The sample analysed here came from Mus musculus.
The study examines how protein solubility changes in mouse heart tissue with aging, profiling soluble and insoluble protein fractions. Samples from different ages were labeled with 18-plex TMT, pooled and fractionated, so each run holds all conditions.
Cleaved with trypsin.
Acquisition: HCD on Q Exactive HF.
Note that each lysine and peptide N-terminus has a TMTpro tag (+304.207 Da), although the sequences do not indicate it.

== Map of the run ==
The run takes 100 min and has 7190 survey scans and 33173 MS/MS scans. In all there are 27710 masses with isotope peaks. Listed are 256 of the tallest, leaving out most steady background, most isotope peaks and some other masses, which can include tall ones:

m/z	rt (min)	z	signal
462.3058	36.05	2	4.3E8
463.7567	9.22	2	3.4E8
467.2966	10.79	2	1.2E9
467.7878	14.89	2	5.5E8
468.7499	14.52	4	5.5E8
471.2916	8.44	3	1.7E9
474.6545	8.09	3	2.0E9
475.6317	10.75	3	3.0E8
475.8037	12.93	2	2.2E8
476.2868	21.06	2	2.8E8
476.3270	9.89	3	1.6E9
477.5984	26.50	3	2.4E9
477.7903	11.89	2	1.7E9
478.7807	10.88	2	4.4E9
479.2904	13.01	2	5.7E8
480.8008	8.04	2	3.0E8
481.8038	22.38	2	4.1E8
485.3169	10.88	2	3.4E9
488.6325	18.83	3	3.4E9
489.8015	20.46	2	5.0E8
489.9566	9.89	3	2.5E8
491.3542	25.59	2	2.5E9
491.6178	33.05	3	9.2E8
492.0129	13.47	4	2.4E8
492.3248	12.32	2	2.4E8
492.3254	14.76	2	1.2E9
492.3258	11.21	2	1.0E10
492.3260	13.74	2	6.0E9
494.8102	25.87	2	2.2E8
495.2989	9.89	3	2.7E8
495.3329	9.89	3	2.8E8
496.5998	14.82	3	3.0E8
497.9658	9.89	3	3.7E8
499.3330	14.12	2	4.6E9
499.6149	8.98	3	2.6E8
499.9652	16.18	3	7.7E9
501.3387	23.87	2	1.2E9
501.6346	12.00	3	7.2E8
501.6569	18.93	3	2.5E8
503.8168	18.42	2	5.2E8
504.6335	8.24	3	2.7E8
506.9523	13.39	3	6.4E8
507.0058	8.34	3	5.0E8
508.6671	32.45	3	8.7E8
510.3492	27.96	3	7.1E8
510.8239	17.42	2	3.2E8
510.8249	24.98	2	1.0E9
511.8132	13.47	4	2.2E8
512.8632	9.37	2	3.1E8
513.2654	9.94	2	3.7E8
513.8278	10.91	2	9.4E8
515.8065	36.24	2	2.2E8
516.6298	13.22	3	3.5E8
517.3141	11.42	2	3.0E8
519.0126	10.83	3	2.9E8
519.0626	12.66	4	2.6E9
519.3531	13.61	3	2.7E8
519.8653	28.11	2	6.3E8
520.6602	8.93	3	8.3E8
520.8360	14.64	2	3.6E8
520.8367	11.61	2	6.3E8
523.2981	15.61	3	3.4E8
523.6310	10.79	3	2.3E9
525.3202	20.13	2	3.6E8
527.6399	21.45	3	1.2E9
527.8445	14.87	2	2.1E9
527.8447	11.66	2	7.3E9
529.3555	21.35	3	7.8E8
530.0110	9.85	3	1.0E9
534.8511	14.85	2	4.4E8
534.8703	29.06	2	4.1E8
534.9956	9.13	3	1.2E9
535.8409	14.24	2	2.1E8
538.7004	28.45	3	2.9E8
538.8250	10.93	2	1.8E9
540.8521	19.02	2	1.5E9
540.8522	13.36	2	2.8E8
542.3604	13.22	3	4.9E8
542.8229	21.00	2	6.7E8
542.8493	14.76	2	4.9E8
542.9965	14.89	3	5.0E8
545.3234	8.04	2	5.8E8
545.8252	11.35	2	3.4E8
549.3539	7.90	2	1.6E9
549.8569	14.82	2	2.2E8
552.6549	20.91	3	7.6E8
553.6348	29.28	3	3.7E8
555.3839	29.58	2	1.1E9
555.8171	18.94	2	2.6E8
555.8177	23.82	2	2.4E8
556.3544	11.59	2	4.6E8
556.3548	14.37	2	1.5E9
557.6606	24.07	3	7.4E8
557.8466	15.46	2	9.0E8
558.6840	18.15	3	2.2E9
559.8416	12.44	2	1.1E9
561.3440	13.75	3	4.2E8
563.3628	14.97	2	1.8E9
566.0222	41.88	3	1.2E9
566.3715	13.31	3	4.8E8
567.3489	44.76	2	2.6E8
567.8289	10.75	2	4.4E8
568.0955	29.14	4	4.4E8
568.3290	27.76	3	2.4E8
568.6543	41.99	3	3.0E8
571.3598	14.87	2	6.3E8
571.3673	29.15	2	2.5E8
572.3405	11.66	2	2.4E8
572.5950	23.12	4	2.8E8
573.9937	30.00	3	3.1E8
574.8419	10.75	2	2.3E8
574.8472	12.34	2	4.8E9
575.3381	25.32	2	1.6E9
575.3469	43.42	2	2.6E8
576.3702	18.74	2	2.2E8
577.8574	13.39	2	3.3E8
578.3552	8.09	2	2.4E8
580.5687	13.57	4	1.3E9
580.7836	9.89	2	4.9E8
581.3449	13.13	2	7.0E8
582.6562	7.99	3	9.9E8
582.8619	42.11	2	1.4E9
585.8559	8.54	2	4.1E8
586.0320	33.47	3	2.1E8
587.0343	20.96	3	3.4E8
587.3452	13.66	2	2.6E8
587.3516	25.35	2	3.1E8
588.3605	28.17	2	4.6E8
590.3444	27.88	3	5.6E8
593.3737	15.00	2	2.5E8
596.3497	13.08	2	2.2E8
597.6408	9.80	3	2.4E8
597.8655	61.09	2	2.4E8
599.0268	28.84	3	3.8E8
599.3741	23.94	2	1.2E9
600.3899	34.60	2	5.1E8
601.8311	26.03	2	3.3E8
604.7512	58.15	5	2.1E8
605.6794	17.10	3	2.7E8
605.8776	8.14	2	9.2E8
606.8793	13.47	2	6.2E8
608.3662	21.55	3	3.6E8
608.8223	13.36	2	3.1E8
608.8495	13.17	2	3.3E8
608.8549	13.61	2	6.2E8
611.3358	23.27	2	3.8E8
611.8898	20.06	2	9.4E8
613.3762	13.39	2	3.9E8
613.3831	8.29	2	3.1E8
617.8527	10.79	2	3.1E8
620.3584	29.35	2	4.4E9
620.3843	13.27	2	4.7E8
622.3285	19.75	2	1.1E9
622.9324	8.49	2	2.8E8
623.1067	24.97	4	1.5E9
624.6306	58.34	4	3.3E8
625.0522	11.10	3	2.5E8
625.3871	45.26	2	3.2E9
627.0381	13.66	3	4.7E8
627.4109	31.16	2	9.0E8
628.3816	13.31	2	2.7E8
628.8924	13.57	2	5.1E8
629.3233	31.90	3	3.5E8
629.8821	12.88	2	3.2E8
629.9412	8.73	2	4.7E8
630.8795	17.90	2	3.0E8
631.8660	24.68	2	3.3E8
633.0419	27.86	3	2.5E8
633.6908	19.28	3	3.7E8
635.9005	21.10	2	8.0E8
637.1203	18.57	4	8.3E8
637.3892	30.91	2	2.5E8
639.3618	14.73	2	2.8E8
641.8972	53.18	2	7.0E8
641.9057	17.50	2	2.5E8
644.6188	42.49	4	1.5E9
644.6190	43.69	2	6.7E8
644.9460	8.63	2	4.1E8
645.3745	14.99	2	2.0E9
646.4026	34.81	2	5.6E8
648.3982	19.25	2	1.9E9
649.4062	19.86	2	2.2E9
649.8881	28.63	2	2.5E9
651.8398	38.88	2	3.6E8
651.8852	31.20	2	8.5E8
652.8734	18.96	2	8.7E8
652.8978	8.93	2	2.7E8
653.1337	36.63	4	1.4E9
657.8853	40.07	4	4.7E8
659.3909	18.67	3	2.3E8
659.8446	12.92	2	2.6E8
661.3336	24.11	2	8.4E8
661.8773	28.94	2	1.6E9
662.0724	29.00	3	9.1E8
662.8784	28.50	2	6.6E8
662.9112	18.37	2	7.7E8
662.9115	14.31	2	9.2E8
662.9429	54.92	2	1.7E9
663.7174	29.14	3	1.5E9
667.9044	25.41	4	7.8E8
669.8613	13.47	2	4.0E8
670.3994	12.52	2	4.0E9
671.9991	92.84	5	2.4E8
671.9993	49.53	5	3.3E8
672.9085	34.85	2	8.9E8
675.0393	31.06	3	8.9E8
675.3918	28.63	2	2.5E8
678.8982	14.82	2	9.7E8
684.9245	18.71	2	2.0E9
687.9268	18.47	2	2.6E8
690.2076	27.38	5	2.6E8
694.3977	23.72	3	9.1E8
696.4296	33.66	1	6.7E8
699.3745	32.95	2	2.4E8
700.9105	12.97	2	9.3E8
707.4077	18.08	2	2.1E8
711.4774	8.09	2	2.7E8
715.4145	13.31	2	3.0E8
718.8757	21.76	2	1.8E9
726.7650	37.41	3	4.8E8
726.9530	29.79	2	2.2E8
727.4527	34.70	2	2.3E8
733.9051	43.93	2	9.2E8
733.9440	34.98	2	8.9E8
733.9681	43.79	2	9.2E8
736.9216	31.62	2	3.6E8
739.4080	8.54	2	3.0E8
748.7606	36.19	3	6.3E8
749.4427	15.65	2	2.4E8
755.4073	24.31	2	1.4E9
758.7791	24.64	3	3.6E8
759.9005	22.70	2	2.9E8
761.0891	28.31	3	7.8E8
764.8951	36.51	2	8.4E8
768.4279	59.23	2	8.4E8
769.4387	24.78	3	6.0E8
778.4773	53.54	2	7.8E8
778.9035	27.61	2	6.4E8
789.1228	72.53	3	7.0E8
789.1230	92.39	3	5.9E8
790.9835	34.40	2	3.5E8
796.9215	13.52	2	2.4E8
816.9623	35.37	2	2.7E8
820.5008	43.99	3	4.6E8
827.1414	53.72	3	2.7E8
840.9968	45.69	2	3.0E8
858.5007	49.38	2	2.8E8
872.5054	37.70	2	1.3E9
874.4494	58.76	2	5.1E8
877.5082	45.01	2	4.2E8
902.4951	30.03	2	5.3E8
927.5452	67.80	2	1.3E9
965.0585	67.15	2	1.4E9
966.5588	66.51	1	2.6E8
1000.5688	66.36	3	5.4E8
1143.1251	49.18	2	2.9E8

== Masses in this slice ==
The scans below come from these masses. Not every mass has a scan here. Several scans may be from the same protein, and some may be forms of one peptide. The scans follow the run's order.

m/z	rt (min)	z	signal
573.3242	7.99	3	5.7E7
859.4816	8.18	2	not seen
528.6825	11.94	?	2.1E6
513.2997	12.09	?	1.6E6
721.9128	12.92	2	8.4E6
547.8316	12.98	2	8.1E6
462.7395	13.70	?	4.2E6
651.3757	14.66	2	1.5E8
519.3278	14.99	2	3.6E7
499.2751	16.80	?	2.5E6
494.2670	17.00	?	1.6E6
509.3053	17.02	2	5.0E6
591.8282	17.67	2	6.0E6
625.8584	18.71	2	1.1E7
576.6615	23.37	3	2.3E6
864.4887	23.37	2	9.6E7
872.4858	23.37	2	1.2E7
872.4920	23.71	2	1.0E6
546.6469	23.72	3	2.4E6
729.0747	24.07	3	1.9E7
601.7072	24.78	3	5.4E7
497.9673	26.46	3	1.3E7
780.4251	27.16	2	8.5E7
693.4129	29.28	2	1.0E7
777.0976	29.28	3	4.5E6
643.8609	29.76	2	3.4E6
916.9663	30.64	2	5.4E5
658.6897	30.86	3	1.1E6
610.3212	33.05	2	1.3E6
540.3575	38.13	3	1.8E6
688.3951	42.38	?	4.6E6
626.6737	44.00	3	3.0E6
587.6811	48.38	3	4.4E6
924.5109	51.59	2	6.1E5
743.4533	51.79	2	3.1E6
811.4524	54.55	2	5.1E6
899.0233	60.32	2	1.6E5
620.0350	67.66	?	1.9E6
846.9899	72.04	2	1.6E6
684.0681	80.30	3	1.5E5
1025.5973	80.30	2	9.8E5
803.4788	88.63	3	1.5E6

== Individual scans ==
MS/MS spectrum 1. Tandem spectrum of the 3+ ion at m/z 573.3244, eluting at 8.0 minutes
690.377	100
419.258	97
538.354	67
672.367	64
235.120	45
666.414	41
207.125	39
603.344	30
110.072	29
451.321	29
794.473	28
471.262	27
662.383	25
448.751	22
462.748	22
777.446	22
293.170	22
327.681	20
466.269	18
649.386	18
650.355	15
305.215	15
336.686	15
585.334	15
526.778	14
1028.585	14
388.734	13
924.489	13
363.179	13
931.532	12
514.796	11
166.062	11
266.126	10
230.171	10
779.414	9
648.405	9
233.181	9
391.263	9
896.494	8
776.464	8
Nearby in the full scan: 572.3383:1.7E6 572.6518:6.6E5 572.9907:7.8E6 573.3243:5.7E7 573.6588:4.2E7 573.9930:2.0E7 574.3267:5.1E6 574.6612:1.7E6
Proposed sequence: NPSSPHQQSK
Estimated probability: 0.99
Lower-ranked matches: n/a
Protein: Complex I assembly factor TIMMDC1, mitochondrial (Timmdc1, Q8BUY5)
Explained peaks: 110.072 immonium H, 207.125 internal-PH-CO, 235.120 internal-PH, 266.126 internal-HQ, 305.215 cleaved tag, 363.179 internal-PHQ, 388.734 y4-H2O²⁺, 391.263 a1, 419.258 b1, 451.321 y1, 462.748 b6²⁺, 466.269 y5²⁺, 514.796 y6²⁺, 526.778 b7²⁺, 538.354 y2, 585.334 b3-H2O, 603.344 b3, 648.405 y3-H2O, 649.386 y3-NH3, 650.355 y9²⁺, 662.383 a4, 666.414 y3, 672.367 b4-H2O, 690.377 b4, 776.464 y4-H2O, 777.446 y4-NH3, 794.473 y4, 896.494 a6, 924.489 b6, 931.532 y5, 1028.585 y6

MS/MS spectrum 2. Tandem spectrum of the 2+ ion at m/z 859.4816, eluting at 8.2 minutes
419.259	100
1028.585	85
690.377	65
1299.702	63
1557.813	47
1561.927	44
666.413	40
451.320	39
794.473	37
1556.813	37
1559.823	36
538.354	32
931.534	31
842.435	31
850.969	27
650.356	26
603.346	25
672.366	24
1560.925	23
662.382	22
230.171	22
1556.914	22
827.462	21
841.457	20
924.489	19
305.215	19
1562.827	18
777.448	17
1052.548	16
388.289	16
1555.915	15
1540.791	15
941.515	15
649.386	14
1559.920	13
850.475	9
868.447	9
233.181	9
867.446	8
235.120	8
The same neutral mass as scan 1, at another charge and at about the same time. Recurring here: scan 1's b6, y1, y2, y3, y4, y5, y6 and y9²⁺.
Proposed sequence: NPSSPHQQSK
Estimated probability: 0.99
Lower-ranked matches: n/a
Protein: Complex I assembly factor TIMMDC1, mitochondrial (Timmdc1, Q8BUY5)
Explained peaks: 235.120 internal-PH, 305.215 cleaved tag, 419.259 b1, 451.320 y1, 538.354 y2, 603.346 b3, 649.386 y3-NH3, 650.356 y9²⁺, 662.382 a4, 666.413 y3, 672.366 b4-H2O, 690.377 b4, 777.448 y4-NH3, 794.473 y4, 850.475 p-H2O²⁺, 850.969 p-NH3²⁺, 924.489 b6, 931.534 y5, 1028.585 y6, 1052.548 b7, 1299.702 y9

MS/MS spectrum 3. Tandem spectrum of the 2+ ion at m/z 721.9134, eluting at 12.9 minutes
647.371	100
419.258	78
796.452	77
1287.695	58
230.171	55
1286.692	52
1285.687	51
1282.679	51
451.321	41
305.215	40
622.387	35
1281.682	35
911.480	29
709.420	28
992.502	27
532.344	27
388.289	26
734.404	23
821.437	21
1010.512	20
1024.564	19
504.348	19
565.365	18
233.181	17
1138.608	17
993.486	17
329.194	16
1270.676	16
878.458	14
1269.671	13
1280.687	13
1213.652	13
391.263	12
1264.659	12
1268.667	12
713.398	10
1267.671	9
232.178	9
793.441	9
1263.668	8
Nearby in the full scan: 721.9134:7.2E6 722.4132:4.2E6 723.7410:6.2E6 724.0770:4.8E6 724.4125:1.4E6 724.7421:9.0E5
Proposed sequence: NLDSSGNK
Estimated probability: 0.99
Lower-ranked matches: n/a
Protein: Scaffold attachment factor B1 (Safb, D3YXK2)
Explained peaks: 305.215 cleaved tag, 391.263 a1, 419.258 b1, 451.321 y1, 504.348 a2, 532.344 b2, 565.365 y2, 622.387 y3, 647.371 b3, 709.420 y4, 713.398 p-NH3²⁺, 734.404 b4, 793.441 a5, 796.452 y5, 821.437 b5, 878.458 b6, 911.480 y6, 992.502 b7, 1024.564 y7

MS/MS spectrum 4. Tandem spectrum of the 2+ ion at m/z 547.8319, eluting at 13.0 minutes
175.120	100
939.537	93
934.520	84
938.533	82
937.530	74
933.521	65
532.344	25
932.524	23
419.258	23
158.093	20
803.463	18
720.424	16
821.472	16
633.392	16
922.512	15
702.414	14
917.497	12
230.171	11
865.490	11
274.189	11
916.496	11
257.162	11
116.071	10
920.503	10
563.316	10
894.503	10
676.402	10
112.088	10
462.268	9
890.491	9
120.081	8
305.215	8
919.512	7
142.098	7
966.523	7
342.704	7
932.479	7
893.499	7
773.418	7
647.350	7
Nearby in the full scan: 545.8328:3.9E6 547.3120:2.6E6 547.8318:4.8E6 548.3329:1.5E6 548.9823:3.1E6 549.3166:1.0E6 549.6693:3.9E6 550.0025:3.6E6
Proposed sequence: NLTSTVR
Estimated probability: 0.99
Lower-ranked matches: n/a
Protein: Nesprin-1 (Syne1, Q6ZWR6)
Explained peaks: 112.088 immonium R-NH3, 158.093 y1-NH3, 175.120 y1, 257.162 y2-NH3, 274.189 y2, 305.215 cleaved tag, 419.258 b1, 462.268 y4, 532.344 b2, 563.316 y5, 633.392 b3, 676.402 y6, 702.414 b4-H2O, 720.424 b4, 803.463 b5-H2O, 821.472 b5

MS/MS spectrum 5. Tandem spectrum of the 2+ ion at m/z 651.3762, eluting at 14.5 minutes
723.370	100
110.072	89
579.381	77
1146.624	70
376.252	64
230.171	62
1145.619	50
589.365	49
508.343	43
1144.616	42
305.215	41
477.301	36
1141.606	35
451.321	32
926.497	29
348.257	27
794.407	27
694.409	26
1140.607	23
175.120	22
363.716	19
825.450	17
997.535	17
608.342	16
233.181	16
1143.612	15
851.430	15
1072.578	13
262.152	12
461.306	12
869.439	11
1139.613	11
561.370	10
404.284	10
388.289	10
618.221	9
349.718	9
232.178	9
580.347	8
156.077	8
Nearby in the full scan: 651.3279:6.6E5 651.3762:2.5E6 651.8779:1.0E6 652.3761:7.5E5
Proposed sequence: ATMDAGK
Estimated probability: 0.99
Lower-ranked matches: n/a
Protein: Adenylate kinase 2, mitochondrial (Ak2, Q9WTP6)
Explained peaks: 305.215 cleaved tag, 348.257 a1, 376.252 b1, 451.321 y1, 477.301 b2, 508.343 y2, 561.370 y3-H2O, 579.381 y3, 580.347 a3, 608.342 b3, 694.409 y4, 723.370 b4, 794.407 b5, 825.450 y5, 851.430 b6, 926.497 y6

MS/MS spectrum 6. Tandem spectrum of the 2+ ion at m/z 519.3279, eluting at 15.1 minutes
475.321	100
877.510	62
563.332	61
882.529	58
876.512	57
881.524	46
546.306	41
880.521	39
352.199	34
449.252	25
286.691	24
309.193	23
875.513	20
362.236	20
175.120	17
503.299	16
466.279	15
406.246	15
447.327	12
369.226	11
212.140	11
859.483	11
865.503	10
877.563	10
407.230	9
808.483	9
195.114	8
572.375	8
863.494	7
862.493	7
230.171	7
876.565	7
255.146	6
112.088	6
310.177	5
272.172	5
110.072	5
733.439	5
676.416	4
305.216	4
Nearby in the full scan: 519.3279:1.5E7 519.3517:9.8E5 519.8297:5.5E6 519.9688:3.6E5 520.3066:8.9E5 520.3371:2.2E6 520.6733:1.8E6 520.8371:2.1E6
Proposed sequence: GLPPPPR
Estimated probability: 0.85
Lower-ranked matches: GIPPPPR [0.10]
Protein: Scaffold attachment factor B1 (Safb, D3YXK2) (or a close relative)
Explained peaks (top candidate): 112.088 immonium R-NH3, 175.120 y1, 195.114 internal-PP, 255.146 y2-NH3, 272.172 y2, 305.216 cleaved tag, 352.199 y3-NH3, 362.236 b1, 369.226 y3, 447.327 a2, 449.252 y4-NH3, 466.279 y4, 475.321 b2, 546.306 y5-NH3, 563.332 y5, 572.375 b3, 676.416 y6

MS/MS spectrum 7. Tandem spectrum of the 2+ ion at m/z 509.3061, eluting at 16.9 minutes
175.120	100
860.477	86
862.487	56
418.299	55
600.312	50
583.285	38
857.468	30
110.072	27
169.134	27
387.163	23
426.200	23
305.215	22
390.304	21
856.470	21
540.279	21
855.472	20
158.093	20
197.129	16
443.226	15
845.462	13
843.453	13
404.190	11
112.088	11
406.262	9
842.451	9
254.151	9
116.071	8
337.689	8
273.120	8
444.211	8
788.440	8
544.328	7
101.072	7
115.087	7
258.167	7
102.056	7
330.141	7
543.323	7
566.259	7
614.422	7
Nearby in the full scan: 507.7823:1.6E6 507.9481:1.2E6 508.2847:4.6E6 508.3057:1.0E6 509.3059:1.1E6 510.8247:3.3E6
Proposed sequence: LPVGGDR
Estimated probability: 0.95
Lower-ranked matches: n/a
Protein: Synaptotagmin-like protein 4 (Sytl4, Q9R0Q1)
Explained peaks: 112.088 immonium R-NH3, 158.093 y1-NH3, 175.120 y1, 254.151 internal-PVG, 273.120 y2-NH3, 305.215 cleaved tag, 330.141 y3-NH3, 387.163 y4-NH3, 390.304 a1, 404.190 y4, 418.299 b1, 426.200 internal-PVGGD, 583.285 y6-NH3, 600.312 y6, 614.422 b3

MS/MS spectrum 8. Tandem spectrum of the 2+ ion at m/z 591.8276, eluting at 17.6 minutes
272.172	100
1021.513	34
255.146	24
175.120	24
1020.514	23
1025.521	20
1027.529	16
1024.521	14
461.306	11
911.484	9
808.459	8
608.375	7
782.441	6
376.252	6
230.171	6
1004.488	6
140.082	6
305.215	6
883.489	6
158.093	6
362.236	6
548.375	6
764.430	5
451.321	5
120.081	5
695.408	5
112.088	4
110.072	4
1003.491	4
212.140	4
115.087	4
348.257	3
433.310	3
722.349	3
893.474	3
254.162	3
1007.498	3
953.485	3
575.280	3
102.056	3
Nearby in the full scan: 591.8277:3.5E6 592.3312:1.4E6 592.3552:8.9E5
Proposed sequence: GVFSSEPR
Estimated probability: 0.99
Lower-ranked matches: n/a
Protein: Synemin (Synm, Q70IV5)
Explained peaks: 102.056 immonium E, 112.088 immonium R-NH3, 120.081 immonium F, 158.093 y1-NH3, 175.120 y1, 254.162 y2-H2O, 255.146 y2-NH3, 272.172 y2, 305.215 cleaved tag, 362.236 b1, 433.310 a2, 461.306 b2, 575.280 y5, 608.375 b3, 695.408 b4, 722.349 y6, 764.430 b5-H2O, 782.441 b5, 883.489 a6, 893.474 b6-H2O, 911.484 b6

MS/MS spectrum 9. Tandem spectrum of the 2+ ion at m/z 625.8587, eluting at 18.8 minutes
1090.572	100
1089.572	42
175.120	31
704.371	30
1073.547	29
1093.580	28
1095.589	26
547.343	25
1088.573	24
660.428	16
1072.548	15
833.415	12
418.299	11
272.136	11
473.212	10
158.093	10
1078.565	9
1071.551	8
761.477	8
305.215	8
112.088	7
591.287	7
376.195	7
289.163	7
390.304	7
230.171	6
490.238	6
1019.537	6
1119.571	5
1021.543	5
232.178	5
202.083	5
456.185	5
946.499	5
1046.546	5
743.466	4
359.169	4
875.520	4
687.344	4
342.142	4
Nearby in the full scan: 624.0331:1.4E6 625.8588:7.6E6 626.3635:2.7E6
Proposed sequence: LELTNSNR
Estimated probability: 0.99
Lower-ranked matches: n/a
Protein: Protein 4.2 (Epb42, P49222)
Explained peaks: 112.088 immonium R-NH3, 158.093 y1-NH3, 175.120 y1, 272.136 y2-NH3, 289.163 y2, 305.215 cleaved tag, 359.169 y3-NH3, 376.195 y3, 390.304 a1, 418.299 b1, 473.212 y4-NH3, 490.238 y4, 547.343 b2, 591.287 y5, 660.428 b3, 687.344 y6-NH3, 704.371 y6, 743.466 b4-H2O, 761.477 b4, 833.415 y7, 875.520 b5

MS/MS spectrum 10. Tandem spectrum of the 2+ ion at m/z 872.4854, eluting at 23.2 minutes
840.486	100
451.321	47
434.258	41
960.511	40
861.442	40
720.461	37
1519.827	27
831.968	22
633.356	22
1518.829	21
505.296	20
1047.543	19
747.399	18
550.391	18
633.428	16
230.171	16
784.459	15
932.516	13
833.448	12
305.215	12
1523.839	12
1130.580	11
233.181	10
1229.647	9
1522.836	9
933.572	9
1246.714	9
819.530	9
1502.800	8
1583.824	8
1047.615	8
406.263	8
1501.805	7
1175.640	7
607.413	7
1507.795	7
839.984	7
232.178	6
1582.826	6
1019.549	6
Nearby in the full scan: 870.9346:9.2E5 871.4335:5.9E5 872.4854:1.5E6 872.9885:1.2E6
Proposed sequence: EAQNNVSM(ox)VK
Estimated probability: 0.99
Lower-ranked matches: n/a
Protein: Nebulette (Nebl, B7ZCI2)
Explained peaks: 305.215 cleaved tag, 406.263 a1, 434.258 b1, 451.321 y1, 505.296 b2, 550.391 y2, 633.356 b3, 633.428 y3-CH4SO, 720.461 y4-CH4SO, 747.399 b4, 784.459 y4, 819.530 y5-CH4SO, 833.448 a5, 840.486 p-CH4SO²⁺, 861.442 b5, 932.516 a6, 933.572 y6-CH4SO, 960.511 b6, 1019.549 a7, 1047.543 b7, 1047.615 y7-CH4SO, 1130.580 b8-CH4SO, 1229.647 b9-CH4SO, 1246.714 y9-CH4SO

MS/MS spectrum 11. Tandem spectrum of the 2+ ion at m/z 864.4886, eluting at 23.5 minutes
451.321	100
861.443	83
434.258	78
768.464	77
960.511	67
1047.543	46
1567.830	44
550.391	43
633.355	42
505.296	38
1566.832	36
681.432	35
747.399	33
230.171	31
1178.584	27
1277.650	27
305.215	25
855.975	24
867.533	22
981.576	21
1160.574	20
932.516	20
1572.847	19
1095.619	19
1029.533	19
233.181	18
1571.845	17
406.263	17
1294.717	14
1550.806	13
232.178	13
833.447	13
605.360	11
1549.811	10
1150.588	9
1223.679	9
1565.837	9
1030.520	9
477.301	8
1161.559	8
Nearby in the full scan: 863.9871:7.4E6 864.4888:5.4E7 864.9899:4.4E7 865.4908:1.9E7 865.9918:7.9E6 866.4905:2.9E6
Relative to scan 10, the neutral mass is about 15.99 Da lighter. The peaks in common include scan 10's b2, b3, b4, b5, b6, b7, y1 and y2. Moved by the same mass: scan 10's y4 to 768.464.
Proposed sequence: EAQNNVSMVK
Estimated probability: 0.99
Lower-ranked matches: n/a
Protein: Nebulette (Nebl, B7ZCI2)
Explained peaks: 305.215 cleaved tag, 406.263 a1, 434.258 b1, 451.321 y1, 477.301 a2, 505.296 b2, 550.391 y2, 605.360 a3, 633.355 b3, 681.432 y3, 747.399 b4, 768.464 y4, 833.447 a5, 855.975 p-NH3²⁺, 861.443 b5, 867.533 y5, 932.516 a6, 960.511 b6, 981.576 y6, 1029.533 b7-H2O, 1030.520 b7-NH3, 1047.543 b7, 1095.619 y7, 1150.588 a8, 1160.574 b8-H2O, 1161.559 b8-NH3, 1178.584 b8, 1223.679 y8, 1277.650 b9, 1294.717 y9

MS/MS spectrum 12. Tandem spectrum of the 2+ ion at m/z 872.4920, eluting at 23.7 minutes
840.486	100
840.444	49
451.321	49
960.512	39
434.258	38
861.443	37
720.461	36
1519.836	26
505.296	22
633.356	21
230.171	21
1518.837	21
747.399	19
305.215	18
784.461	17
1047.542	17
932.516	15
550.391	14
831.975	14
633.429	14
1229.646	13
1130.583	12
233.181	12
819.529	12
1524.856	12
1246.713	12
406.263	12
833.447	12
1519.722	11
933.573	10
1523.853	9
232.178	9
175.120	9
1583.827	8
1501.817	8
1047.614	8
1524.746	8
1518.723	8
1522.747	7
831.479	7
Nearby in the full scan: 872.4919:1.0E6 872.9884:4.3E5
The same precursor as scan 10 and at about the same time. Shared peaks include scan 10's b3, b4, b5, b6, b7, y1, y2 and y4.
Proposed sequence: EAQNNVSM(ox)VK
Estimated probability: 0.90
Lower-ranked matches: n/a
Protein: Nebulette (Nebl, B7ZCI2)
Explained peaks: 305.215 cleaved tag, 406.263 a1, 434.258 b1, 451.321 y1, 505.296 b2, 550.391 y2, 633.356 b3, 633.429 y3-CH4SO, 720.461 y4-CH4SO, 747.399 b4, 784.461 y4, 819.529 y5-CH4SO, 833.447 a5, 840.486 p-CH4SO²⁺, 861.443 b5, 932.516 a6, 933.573 y6-CH4SO, 960.512 b6, 1047.542 b7, 1047.614 y7-CH4SO, 1130.583 b8-CH4SO, 1229.646 b9-CH4SO, 1246.713 y9-CH4SO

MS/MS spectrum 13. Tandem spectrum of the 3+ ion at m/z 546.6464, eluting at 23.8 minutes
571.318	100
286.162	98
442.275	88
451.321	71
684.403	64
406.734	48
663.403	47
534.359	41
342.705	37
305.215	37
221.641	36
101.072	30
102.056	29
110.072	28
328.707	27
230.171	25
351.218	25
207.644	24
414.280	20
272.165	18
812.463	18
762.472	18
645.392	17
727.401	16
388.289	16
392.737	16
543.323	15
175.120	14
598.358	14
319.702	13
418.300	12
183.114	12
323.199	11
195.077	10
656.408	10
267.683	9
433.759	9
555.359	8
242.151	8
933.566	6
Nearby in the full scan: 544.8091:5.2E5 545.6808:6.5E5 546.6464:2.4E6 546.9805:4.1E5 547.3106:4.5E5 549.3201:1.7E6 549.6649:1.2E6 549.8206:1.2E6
Proposed sequence: HELQVEM(ox)K
Estimated probability: 0.99
Lower-ranked matches: n/a
Protein: Protein diaphanous homolog 1 (Diaph1, O08808)
Explained peaks: 101.072 immonium Q, 102.056 immonium E, 110.072 immonium H, 221.641 b1²⁺, 242.151 internal-LQ, 286.162 b2²⁺, 305.215 cleaved tag, 342.705 b3²⁺, 406.734 b4²⁺, 414.280 a1, 442.275 b1, 451.321 y1, 534.359 y2-CH4SO, 543.323 a2, 571.318 b2, 598.358 y2, 656.408 a3, 663.403 y3-CH4SO, 684.403 b3, 727.401 y3, 762.472 y4-CH4SO, 812.463 b4

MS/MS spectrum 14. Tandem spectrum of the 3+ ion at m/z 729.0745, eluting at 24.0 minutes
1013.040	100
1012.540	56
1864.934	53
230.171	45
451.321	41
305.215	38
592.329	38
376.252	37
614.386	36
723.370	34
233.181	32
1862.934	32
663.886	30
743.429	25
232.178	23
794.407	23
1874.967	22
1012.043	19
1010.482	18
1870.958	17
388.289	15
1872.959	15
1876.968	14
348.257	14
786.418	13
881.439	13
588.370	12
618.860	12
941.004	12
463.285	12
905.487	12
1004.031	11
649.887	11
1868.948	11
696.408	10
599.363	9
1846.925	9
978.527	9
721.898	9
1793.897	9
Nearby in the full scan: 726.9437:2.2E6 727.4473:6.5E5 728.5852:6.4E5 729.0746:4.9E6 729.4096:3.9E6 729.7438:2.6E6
Proposed sequence: ASEMASEKEYK
Estimated probability: 0.99
Lower-ranked matches: n/a
Protein: Nebulette (Nebl, B7ZCI2)
Explained peaks: 305.215 cleaved tag, 348.257 a1, 376.252 b1, 451.321 y1, 463.285 b2, 588.370 y4²⁺, 592.329 b3, 614.386 y2, 696.408 y6²⁺, 721.898 b8²⁺, 723.370 b4, 743.429 y3, 786.418 b9²⁺, 794.407 b5, 881.439 b6, 905.487 y10²⁺, 1010.482 b7

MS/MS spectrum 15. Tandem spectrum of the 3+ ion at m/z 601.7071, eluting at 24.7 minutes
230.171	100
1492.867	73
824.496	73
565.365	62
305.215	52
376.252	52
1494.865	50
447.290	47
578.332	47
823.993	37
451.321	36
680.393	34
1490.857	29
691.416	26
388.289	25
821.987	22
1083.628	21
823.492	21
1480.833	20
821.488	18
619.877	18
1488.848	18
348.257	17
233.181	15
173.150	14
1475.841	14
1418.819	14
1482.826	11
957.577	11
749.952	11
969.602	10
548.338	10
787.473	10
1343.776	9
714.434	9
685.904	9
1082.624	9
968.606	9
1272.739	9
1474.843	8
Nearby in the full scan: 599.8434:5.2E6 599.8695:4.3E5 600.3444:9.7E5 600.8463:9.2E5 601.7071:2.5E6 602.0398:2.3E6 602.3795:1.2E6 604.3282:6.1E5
Proposed sequence: AAMLKDNK
Estimated probability: 0.99
Lower-ranked matches: n/a
Protein: Short-chain specific acyl-CoA dehydrogenase, mitochondrial (Acads, Q07417)
Explained peaks: 305.215 cleaved tag, 348.257 a1, 376.252 b1, 447.290 b2, 451.321 y1, 548.338 y2-NH3, 565.365 y2, 578.332 b3, 619.877 b6²⁺, 680.393 y3, 691.416 b4, 714.434 y7²⁺

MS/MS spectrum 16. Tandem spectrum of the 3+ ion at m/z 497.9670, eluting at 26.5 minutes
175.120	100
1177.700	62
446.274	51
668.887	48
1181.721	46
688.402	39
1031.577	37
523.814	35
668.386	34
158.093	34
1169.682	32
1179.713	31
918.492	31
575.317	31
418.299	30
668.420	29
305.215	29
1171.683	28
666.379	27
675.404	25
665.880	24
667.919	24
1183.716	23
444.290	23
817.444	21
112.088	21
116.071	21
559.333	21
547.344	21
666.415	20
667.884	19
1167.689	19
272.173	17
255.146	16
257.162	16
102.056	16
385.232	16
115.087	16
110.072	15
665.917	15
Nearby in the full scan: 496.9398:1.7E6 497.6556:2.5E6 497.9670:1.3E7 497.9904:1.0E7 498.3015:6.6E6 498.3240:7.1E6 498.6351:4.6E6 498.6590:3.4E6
Proposed sequence: RLTELEATVR
Estimated probability: 0.99
Lower-ranked matches: n/a
Protein: Dynactin subunit 2 (Dctn2, Q99KJ8)
Explained peaks: 102.056 immonium E, 112.088 immonium R-NH3, 158.093 y1-NH3, 175.120 y1, 257.162 y2-NH3, 305.215 cleaved tag, 446.274 y4, 523.814 b6²⁺, 559.333 b7²⁺, 575.317 y5, 688.402 y6, 817.444 y7, 918.492 y8, 1031.577 y9

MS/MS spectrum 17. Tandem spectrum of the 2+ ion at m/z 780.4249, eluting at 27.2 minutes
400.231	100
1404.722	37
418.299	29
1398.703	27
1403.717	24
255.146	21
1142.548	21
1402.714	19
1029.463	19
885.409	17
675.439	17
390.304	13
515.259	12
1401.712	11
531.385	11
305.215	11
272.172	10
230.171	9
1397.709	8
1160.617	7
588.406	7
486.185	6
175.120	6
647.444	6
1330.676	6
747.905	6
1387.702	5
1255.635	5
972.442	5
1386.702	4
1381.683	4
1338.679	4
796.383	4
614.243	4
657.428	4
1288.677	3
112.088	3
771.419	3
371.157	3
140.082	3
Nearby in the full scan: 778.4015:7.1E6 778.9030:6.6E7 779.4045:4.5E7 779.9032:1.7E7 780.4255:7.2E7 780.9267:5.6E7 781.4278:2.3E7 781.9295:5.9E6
Proposed sequence: LLGSPGSEDGAPR
Estimated probability: 0.99
Lower-ranked matches: n/a
Protein: (3R)-3-hydroxyacyl-CoA dehydrogenase (Hsd17b8, P50171)
Explained peaks: 112.088 immonium R-NH3, 175.120 y1, 255.146 y2-NH3, 272.172 y2, 305.215 cleaved tag, 371.157 internal-PGSE, 390.304 a1, 400.231 y4, 418.299 b1, 486.185 internal-PGSED, 515.259 y5, 531.385 b2, 588.406 b3, 647.444 a4, 657.428 b4-H2O, 675.439 b4, 771.419 p-H2O²⁺, 885.409 y9, 972.442 y10, 1029.463 y11, 1142.548 y12, 1160.617 b9, 1288.677 b11

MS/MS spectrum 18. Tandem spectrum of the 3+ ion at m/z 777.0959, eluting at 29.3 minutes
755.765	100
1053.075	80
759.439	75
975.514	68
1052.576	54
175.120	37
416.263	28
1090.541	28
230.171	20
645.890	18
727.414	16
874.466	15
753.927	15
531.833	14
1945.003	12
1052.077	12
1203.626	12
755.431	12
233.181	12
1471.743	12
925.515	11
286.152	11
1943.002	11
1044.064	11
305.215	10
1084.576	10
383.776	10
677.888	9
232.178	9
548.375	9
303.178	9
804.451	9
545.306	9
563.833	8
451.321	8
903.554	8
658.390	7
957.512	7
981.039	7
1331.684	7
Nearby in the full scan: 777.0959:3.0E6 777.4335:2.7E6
Proposed sequence: GKGM(ox)QIDTDTLEIQR
Estimated probability: 0.99
Lower-ranked matches: n/a
Protein: Nebulette (Nebl, B7ZCI2)
Explained peaks: 175.120 y1, 286.152 y2-NH3, 303.178 y2, 305.215 cleaved tag, 416.263 y3, 545.306 y4, 563.833 b5²⁺, 658.390 y5, 677.888 b7²⁺, 755.765 p-CH4SO³⁺, 759.439 y6, 874.466 y7, 957.512 b12²⁺, 975.514 y8, 1090.541 y9, 1203.626 y10, 1331.684 y11, 1471.743 y13-CH4SO

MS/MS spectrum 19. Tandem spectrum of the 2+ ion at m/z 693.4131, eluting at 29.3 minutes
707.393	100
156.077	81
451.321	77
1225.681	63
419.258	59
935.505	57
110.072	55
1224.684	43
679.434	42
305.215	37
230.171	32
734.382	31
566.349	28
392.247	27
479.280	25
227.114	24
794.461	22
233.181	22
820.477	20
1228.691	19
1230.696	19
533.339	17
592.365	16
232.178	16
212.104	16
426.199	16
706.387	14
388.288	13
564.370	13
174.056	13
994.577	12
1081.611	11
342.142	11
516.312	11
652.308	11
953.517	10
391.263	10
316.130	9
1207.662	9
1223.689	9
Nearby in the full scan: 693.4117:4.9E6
Proposed sequence: SSLDLDK
Estimated probability: 0.99
Lower-ranked matches: n/a
Protein: Nebulette (Nebl, B7ZCI2) (or a close relative)
Explained peaks: 305.215 cleaved tag, 392.247 b1, 451.321 y1, 479.280 b2, 564.370 a3, 566.349 y2, 592.365 b3, 679.434 y3, 707.393 b4, 794.461 y4, 820.477 b5, 935.505 b6, 994.577 y6

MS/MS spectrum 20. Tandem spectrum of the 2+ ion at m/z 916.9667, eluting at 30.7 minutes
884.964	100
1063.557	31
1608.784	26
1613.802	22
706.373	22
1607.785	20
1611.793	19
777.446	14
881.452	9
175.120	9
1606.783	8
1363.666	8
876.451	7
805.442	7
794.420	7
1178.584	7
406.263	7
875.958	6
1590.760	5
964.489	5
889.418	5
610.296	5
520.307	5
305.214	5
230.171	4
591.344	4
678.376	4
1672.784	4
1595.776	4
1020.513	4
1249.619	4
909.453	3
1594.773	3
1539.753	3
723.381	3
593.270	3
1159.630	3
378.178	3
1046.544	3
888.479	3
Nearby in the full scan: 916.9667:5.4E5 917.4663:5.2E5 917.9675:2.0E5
Proposed sequence: TNADVM(ox)SALSQGYR
Estimated probability: 0.99
Lower-ranked matches: n/a
Protein: Tyrosine-protein kinase Lyn (Lyn, P25911)
Explained peaks: 175.120 y1, 305.214 cleaved tag, 378.178 y3-NH3, 406.263 b1, 520.307 b2, 591.344 b3, 593.270 y5-NH3, 610.296 y5, 678.376 a4, 706.373 b4, 723.381 y6, 777.446 a5, 794.420 y7, 805.442 b5, 881.452 y8, 884.964 p-CH4SO²⁺, 888.479 b6-CH4SO, 964.489 y9-CH4SO, 1046.544 b8-CH4SO, 1063.557 y10-CH4SO, 1159.630 b9-CH4SO, 1178.584 y11-CH4SO, 1249.619 y12-CH4SO, 1363.666 y13-CH4SO

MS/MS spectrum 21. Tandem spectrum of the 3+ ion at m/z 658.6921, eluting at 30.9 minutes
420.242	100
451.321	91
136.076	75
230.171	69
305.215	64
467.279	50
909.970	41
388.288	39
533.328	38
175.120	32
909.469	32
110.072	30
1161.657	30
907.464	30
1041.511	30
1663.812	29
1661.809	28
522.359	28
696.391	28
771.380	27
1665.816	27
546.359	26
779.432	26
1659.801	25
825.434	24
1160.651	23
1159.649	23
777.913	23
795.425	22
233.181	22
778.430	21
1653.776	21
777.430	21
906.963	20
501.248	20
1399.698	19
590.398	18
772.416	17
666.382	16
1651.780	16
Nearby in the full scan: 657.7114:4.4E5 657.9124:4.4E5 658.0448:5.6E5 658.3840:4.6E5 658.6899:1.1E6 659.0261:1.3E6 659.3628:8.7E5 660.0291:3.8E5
Proposed sequence: DIYETDYYRK
Estimated probability: 0.99
Lower-ranked matches: n/a
Protein: Insulin receptor (Insr, P15208) (or a close relative)
Explained peaks: 136.076 immonium Y, 305.215 cleaved tag, 420.242 b1, 451.321 y1, 467.279 y4²⁺, 533.328 b2, 590.398 y2-NH3, 696.391 b3, 777.913 y9²⁺, 825.434 b4, 1041.511 b6

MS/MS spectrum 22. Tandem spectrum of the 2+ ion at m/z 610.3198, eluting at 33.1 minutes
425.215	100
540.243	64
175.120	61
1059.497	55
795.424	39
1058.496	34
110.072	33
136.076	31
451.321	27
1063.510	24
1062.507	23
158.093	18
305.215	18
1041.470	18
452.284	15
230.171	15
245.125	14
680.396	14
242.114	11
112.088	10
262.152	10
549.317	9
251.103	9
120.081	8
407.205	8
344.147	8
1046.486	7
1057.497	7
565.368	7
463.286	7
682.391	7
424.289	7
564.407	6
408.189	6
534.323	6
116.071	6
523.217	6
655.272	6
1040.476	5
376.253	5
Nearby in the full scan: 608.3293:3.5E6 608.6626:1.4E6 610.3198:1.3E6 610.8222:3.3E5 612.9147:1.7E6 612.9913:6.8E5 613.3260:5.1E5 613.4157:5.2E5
Proposed sequence: FLDDYSR
Estimated probability: 0.99
Lower-ranked matches: n/a
Protein: Nesprin-1 (Syne1, Q6ZWR6) (or a close relative)
Explained peaks: 112.088 immonium R-NH3, 120.081 immonium F, 136.076 immonium Y, 158.093 y1-NH3, 175.120 y1, 245.125 y2-NH3, 251.103 internal-YS, 262.152 y2, 305.215 cleaved tag, 344.147 internal-LDD, 407.205 y3-H2O, 408.189 y3-NH3, 424.289 a1, 425.215 y3, 452.284 b1, 523.217 y4-NH3, 540.243 y4, 565.368 b2, 655.272 y5, 680.396 b3, 795.424 b4

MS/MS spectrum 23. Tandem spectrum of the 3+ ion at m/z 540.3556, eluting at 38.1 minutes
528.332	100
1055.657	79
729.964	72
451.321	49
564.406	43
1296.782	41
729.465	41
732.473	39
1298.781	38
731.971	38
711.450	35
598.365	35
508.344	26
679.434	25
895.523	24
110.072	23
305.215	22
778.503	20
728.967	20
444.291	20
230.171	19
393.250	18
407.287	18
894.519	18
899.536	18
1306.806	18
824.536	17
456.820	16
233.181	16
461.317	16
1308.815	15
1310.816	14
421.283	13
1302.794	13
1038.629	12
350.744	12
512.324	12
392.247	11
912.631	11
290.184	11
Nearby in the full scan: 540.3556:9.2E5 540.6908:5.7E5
Proposed sequence: RPGIIVDLK
Estimated probability: 0.99
Lower-ranked matches: n/a
Protein: Nebulette (Nebl, B7ZCI2)
Explained peaks: 305.215 cleaved tag, 421.283 b5²⁺, 451.321 y1, 461.317 b1, 528.332 b7²⁺, 564.406 y2, 598.365 b3-NH3, 679.434 y3, 711.450 b4-NH3, 778.503 y4, 824.536 b5-NH3, 1038.629 b7-NH3, 1055.657 b7

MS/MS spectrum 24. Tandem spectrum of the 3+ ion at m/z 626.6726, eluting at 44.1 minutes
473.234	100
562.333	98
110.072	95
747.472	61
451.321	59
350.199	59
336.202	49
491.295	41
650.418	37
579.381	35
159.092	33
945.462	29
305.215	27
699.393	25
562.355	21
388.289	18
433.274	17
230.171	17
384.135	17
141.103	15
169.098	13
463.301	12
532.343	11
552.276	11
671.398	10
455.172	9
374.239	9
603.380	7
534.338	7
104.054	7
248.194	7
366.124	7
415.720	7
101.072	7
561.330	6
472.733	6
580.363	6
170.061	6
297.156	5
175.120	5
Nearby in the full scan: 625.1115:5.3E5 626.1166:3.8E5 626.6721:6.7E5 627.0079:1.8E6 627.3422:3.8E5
Proposed sequence: WAHMDWPAQK
Estimated probability: 0.99
Lower-ranked matches: n/a
Protein: Perilipin-5 (Plin5, Q8BVZ1)
Explained peaks: 101.072 immonium Q, 104.054 immonium M, 110.072 immonium H, 141.103 internal-PA-CO, 159.092 immonium W, 169.098 internal-PA, 297.156 internal-PAQ, 305.215 cleaved tag, 350.199 b3²⁺, 374.239 y4²⁺, 384.135 internal-HMD, 415.720 b4²⁺, 451.321 y1, 455.172 internal-AHMD, 463.301 a1, 473.234 b5²⁺, 491.295 b1, 534.338 a2, 562.333 b2, 562.355 y2-NH3, 579.381 y2, 650.418 y3, 671.398 a3, 699.393 b3, 747.472 y4, 945.462 b5

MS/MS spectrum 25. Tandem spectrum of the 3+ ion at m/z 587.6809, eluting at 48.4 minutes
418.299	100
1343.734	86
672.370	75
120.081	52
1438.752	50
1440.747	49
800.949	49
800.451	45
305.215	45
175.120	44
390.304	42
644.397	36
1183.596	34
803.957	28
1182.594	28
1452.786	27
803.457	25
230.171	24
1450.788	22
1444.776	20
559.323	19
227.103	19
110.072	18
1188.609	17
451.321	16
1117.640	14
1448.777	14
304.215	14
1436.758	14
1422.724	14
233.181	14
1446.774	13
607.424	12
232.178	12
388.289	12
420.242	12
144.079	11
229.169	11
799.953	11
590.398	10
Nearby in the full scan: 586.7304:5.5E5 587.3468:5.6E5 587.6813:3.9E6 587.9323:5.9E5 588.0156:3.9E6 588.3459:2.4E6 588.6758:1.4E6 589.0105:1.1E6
Proposed sequence: LPEFSFEKR
Estimated probability: 0.98
Lower-ranked matches: n/a
Protein: Endoplasmic reticulum junction formation protein lunapark (Lnpk, Q7TQ95)
Explained peaks: 120.081 immonium F, 175.120 y1, 227.103 internal-PE, 304.215 y2²⁺, 305.215 cleaved tag, 390.304 a1, 418.299 b1, 559.323 y6²⁺, 590.398 y2-NH3, 607.424 y2, 644.397 b3, 672.370 y8²⁺, 1117.640 y6, 1343.734 y8

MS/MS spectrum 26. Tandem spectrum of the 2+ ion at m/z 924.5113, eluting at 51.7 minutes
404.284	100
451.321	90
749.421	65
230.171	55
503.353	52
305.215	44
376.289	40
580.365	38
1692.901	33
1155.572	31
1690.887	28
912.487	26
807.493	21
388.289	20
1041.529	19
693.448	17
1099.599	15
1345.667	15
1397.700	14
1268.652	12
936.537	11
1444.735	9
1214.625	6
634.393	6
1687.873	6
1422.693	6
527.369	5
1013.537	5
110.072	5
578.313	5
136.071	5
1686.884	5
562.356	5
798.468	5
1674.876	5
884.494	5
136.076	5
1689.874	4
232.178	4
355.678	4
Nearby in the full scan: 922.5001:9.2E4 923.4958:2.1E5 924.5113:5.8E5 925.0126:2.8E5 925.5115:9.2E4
Proposed sequence: VVMDYENLEK
Estimated probability: 0.99
Lower-ranked matches: n/a
Protein: Purine nucleoside phosphorylase (Pnp, P23492)
Explained peaks: 136.076 immonium Y, 305.215 cleaved tag, 376.289 a1, 404.284 b1, 451.321 y1, 503.353 b2, 562.356 y2-H2O, 580.365 y2, 634.393 b3, 693.448 y3, 749.421 b4, 807.493 y4, 884.494 a5, 912.487 b5, 936.537 y5, 1013.537 a6, 1041.529 b6, 1099.599 y6, 1155.572 b7, 1214.625 y7, 1268.652 b8, 1345.667 y8, 1397.700 b9, 1444.735 y9

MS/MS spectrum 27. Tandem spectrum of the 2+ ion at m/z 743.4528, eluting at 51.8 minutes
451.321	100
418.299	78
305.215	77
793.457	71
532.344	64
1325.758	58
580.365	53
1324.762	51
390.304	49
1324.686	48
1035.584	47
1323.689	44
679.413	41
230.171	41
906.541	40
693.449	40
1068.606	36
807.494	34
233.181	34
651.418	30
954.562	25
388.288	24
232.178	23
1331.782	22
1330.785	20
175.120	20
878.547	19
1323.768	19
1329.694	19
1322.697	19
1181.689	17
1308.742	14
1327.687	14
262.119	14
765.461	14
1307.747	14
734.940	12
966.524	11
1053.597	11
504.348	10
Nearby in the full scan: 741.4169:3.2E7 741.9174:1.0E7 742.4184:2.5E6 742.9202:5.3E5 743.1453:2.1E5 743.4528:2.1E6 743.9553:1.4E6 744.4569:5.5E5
Proposed sequence: LNFNLEK
Estimated probability: 0.99
Lower-ranked matches: n/a
Protein: Mitochondrial calcium uniporter regulator 1 (Mcur1, Q9CXD6)
Explained peaks: 262.119 internal-NF, 305.215 cleaved tag, 390.304 a1, 418.299 b1, 451.321 y1, 504.348 a2, 532.344 b2, 580.365 y2, 651.418 a3, 679.413 b3, 693.449 y3, 734.940 p-NH3²⁺, 765.461 a4, 793.457 b4, 807.494 y4, 878.547 a5, 906.541 b5, 954.562 y5, 1035.584 b6, 1068.606 y6

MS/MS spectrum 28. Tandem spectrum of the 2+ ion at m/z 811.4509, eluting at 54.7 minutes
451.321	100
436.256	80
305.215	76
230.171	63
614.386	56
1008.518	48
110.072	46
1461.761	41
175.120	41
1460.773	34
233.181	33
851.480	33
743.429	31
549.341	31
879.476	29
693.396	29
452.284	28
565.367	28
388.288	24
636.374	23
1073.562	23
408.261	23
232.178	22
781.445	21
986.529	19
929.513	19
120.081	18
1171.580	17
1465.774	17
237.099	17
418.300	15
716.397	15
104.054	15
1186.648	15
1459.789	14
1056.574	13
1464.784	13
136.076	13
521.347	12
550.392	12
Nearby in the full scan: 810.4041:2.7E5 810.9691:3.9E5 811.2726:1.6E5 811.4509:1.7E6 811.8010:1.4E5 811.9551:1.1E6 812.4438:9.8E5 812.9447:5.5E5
Proposed sequence: MLSGWEYK
Estimated probability: 0.99
Lower-ranked matches: n/a
Protein: Nebulette (Nebl, B7ZCI2)
Explained peaks: 104.054 immonium M, 136.076 immonium Y, 305.215 cleaved tag, 408.261 a1, 436.256 b1, 451.321 y1, 521.347 a2, 549.341 b2, 614.386 y2, 636.374 b3, 693.396 b4, 743.429 y3, 851.480 a5, 879.476 b5, 929.513 y4, 986.529 y5, 1008.518 b6, 1073.562 y6, 1171.580 b7, 1186.648 y7

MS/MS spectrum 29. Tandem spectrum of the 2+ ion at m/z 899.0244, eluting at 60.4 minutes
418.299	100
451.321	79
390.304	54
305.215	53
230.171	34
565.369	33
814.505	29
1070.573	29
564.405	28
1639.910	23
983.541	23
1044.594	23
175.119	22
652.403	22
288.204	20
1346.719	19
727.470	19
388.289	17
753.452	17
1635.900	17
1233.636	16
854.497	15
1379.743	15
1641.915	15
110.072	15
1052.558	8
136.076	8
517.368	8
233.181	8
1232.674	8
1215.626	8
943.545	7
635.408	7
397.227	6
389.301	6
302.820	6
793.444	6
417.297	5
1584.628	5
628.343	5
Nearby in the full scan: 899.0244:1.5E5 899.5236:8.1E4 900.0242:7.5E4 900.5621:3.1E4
Proposed sequence: IFSTTESYLK
Estimated probability: 0.99
Lower-ranked matches: n/a
Protein: Nuclear cap-binding protein subunit 1 (Ncbp1, Q3UYV9)
Explained peaks: 136.076 immonium Y, 305.215 cleaved tag, 390.304 a1, 418.299 b1, 451.321 y1, 564.405 y2, 565.369 b2, 652.403 b3, 727.470 y3, 753.452 b4, 814.505 y4, 854.497 b5, 943.545 y5, 983.541 b6, 1044.594 y6, 1052.558 b7-H2O, 1070.573 b7, 1215.626 b8-H2O, 1232.674 y8, 1233.636 b8, 1346.719 b9, 1379.743 y9

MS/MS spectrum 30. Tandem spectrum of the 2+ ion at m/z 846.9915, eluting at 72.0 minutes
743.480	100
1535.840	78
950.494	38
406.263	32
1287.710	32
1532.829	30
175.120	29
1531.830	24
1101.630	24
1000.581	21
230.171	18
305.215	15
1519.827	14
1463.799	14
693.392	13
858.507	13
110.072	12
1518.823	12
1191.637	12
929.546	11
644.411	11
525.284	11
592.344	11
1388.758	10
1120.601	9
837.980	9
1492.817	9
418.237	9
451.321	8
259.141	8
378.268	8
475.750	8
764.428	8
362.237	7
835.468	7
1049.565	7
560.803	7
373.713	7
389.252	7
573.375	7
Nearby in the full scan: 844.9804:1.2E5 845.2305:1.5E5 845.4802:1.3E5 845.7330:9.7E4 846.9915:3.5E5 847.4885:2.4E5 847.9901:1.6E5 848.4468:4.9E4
Proposed sequence: TWTAADVAAIITR
Estimated probability: 0.99
Lower-ranked matches: n/a
Protein: H-2 class I histocompatibility antigen, Q10 alpha chain (H2-Q10, P01898)
Explained peaks: 175.120 y1, 259.141 y2-NH3, 305.215 cleaved tag, 378.268 a1, 389.252 y3, 406.263 b1, 573.375 y5, 592.344 b2, 644.411 y6, 693.392 b3, 743.480 y7, 764.428 b4, 835.468 b5, 837.980 p-H2O²⁺, 858.507 y8, 929.546 y9, 950.494 b6, 1000.581 y10, 1049.565 b7, 1101.630 y11, 1120.601 b8, 1191.637 b9, 1287.710 y12

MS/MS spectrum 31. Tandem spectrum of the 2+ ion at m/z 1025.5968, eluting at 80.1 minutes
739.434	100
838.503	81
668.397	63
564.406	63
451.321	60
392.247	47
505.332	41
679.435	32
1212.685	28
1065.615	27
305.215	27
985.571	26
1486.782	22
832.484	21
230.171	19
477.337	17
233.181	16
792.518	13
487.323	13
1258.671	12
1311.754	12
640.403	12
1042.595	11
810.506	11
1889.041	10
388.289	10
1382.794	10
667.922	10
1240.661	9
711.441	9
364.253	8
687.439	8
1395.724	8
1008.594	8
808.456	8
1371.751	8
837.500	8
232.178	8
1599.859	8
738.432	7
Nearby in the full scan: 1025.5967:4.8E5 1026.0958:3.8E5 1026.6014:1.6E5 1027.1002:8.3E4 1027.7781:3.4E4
Proposed sequence: SIYAVFGSEIDLK
Estimated probability: 0.99
Lower-ranked matches: n/a
Protein: Platelet glycoprotein 4 (Cd36, Q08857)
Explained peaks: 305.215 cleaved tag, 364.253 a1, 392.247 b1, 451.321 y1, 477.337 a2, 487.323 b2-H2O, 505.332 b2, 564.406 y2, 640.403 a3, 668.397 b3, 679.435 y3, 711.441 a4, 739.434 b4, 792.518 y4, 810.506 a5, 838.503 b5, 985.571 b6, 1008.594 y6, 1042.595 b7, 1065.615 y7, 1212.685 y8, 1240.661 b9-H2O, 1258.671 b9, 1311.754 y9, 1371.751 b10, 1382.794 y10, 1486.782 b11, 1599.859 b12

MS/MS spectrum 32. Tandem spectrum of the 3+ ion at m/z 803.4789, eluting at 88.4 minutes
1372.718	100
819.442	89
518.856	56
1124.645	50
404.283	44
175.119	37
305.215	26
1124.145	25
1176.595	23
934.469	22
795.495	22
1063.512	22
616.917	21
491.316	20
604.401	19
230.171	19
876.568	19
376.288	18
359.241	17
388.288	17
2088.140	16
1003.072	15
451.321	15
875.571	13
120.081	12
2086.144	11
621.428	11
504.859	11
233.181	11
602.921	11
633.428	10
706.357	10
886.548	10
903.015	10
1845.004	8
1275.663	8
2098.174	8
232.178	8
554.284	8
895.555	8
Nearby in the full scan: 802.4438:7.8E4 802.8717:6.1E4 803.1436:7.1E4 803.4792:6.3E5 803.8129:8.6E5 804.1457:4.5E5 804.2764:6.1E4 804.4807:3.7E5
Proposed sequence: VSLKPVIEDLSMELAR
Estimated probability: 0.99
Lower-ranked matches: n/a
Protein: Nebulette (Nebl, B7ZCI2)
Explained peaks: 175.119 y1, 305.215 cleaved tag, 359.241 y3, 376.288 a1, 404.283 b1, 491.316 b2, 518.856 b4²⁺, 554.284 internal-PVIED, 604.401 b3, 616.917 b6²⁺, 633.428 internal-SLK, 706.357 y6, 795.495 b9²⁺, 819.442 y7, 886.548 b11-H2O²⁺, 895.555 b11²⁺, 903.015 y13²⁺, 934.469 y8, 1003.072 y15²⁺, 1063.512 y9, 1176.595 y10, 1275.663 y11, 1372.718 y12

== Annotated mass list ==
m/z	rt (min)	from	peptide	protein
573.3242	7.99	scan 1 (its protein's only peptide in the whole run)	NPSSPHQQSK	Timmdc1 (rests on one peptide)
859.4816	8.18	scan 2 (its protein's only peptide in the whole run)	NPSSPHQQSK	Timmdc1 (rests on one peptide)
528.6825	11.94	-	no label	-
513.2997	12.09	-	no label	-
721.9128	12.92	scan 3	NLDSSGNK	Safb
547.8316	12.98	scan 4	NLTSTVR	Syne1
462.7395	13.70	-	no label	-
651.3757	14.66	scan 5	ATMDAGK	Ak2
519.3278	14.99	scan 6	GLPPPPR	Safb (or a close relative)
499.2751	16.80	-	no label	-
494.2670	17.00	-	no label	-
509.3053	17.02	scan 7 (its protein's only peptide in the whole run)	LPVGGDR	Sytl4 (rests on one peptide)
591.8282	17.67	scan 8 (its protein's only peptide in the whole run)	GVFSSEPR	Synm (rests on one peptide)
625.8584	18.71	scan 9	LELTNSNR	Epb42
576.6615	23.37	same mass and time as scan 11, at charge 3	EAQNNVSMVK	Nebl
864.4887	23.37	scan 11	EAQNNVSMVK	Nebl
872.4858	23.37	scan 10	EAQNNVSM(ox)VK	Nebl
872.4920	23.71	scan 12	EAQNNVSM(ox)VK	Nebl
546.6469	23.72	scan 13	HELQVEM(ox)K	Diaph1
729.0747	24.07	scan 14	ASEMASEKEYK	Nebl
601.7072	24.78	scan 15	AAMLKDNK	Acads
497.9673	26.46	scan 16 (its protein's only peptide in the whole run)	RLTELEATVR	Dctn2 (rests on one peptide)
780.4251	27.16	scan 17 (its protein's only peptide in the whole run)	LLGSPGSEDGAPR	Hsd17b8 (rests on one peptide)
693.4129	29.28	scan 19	SSLDLDK	Nebl (or a close relative)
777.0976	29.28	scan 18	GKGM(ox)QIDTDTLEIQR	Nebl
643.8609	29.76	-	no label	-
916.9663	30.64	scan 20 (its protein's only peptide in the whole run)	TNADVM(ox)SALSQGYR	Lyn (rests on one peptide)
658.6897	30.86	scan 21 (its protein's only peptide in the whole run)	DIYETDYYRK	Insr (or a close relative) (rests on one peptide)
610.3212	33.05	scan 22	FLDDYSR	Syne1 (or a close relative)
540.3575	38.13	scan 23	RPGIIVDLK	Nebl
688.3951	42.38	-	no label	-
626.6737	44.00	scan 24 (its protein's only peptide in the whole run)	WAHMDWPAQK	Plin5 (rests on one peptide)
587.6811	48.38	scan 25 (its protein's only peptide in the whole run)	LPEFSFEKR	Lnpk (rests on one peptide)
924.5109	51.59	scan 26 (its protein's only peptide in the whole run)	VVMDYENLEK	Pnp (rests on one peptide)
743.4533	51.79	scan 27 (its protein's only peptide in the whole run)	LNFNLEK	Mcur1 (rests on one peptide)
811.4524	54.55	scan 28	MLSGWEYK	Nebl
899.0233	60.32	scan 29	IFSTTESYLK	Ncbp1
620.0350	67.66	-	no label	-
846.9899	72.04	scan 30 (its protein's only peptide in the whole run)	TWTAADVAAIITR	H2-Q10 (rests on one peptide)
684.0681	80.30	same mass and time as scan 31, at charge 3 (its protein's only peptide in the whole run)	SIYAVFGSEIDLK	Cd36 (rests on one peptide)
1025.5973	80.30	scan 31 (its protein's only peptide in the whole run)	SIYAVFGSEIDLK	Cd36 (rests on one peptide)
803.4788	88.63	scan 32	VSLKPVIEDLSMELAR	Nebl

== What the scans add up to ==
- Scans 3 and 6: 2 peptides of Scaffold attachment factor B1 (Safb, D3YXK2). These scans cover residues 47-54 and 833-839 of its 937 residues. 1 of the peptides could also come from a close relative.
- Scans 4 and 22: 2 peptides of Nesprin-1 (Syne1, Q6ZWR6). These scans cover residues 3797-3803 and 8007-8013 of its 8799 residues. 1 of the peptides could also come from a close relative.
- Scans 10, 11, 12, 14, 18, 19, 23, 28 and 32: 7 peptides of Nebulette (Nebl, B7ZCI2). These scans cover residues 28-43, 298-305, 387-393, 440-450, 459-473, 775-784 and 834-842 of its 1014 residues. 1 of the peptides could also come from a close relative.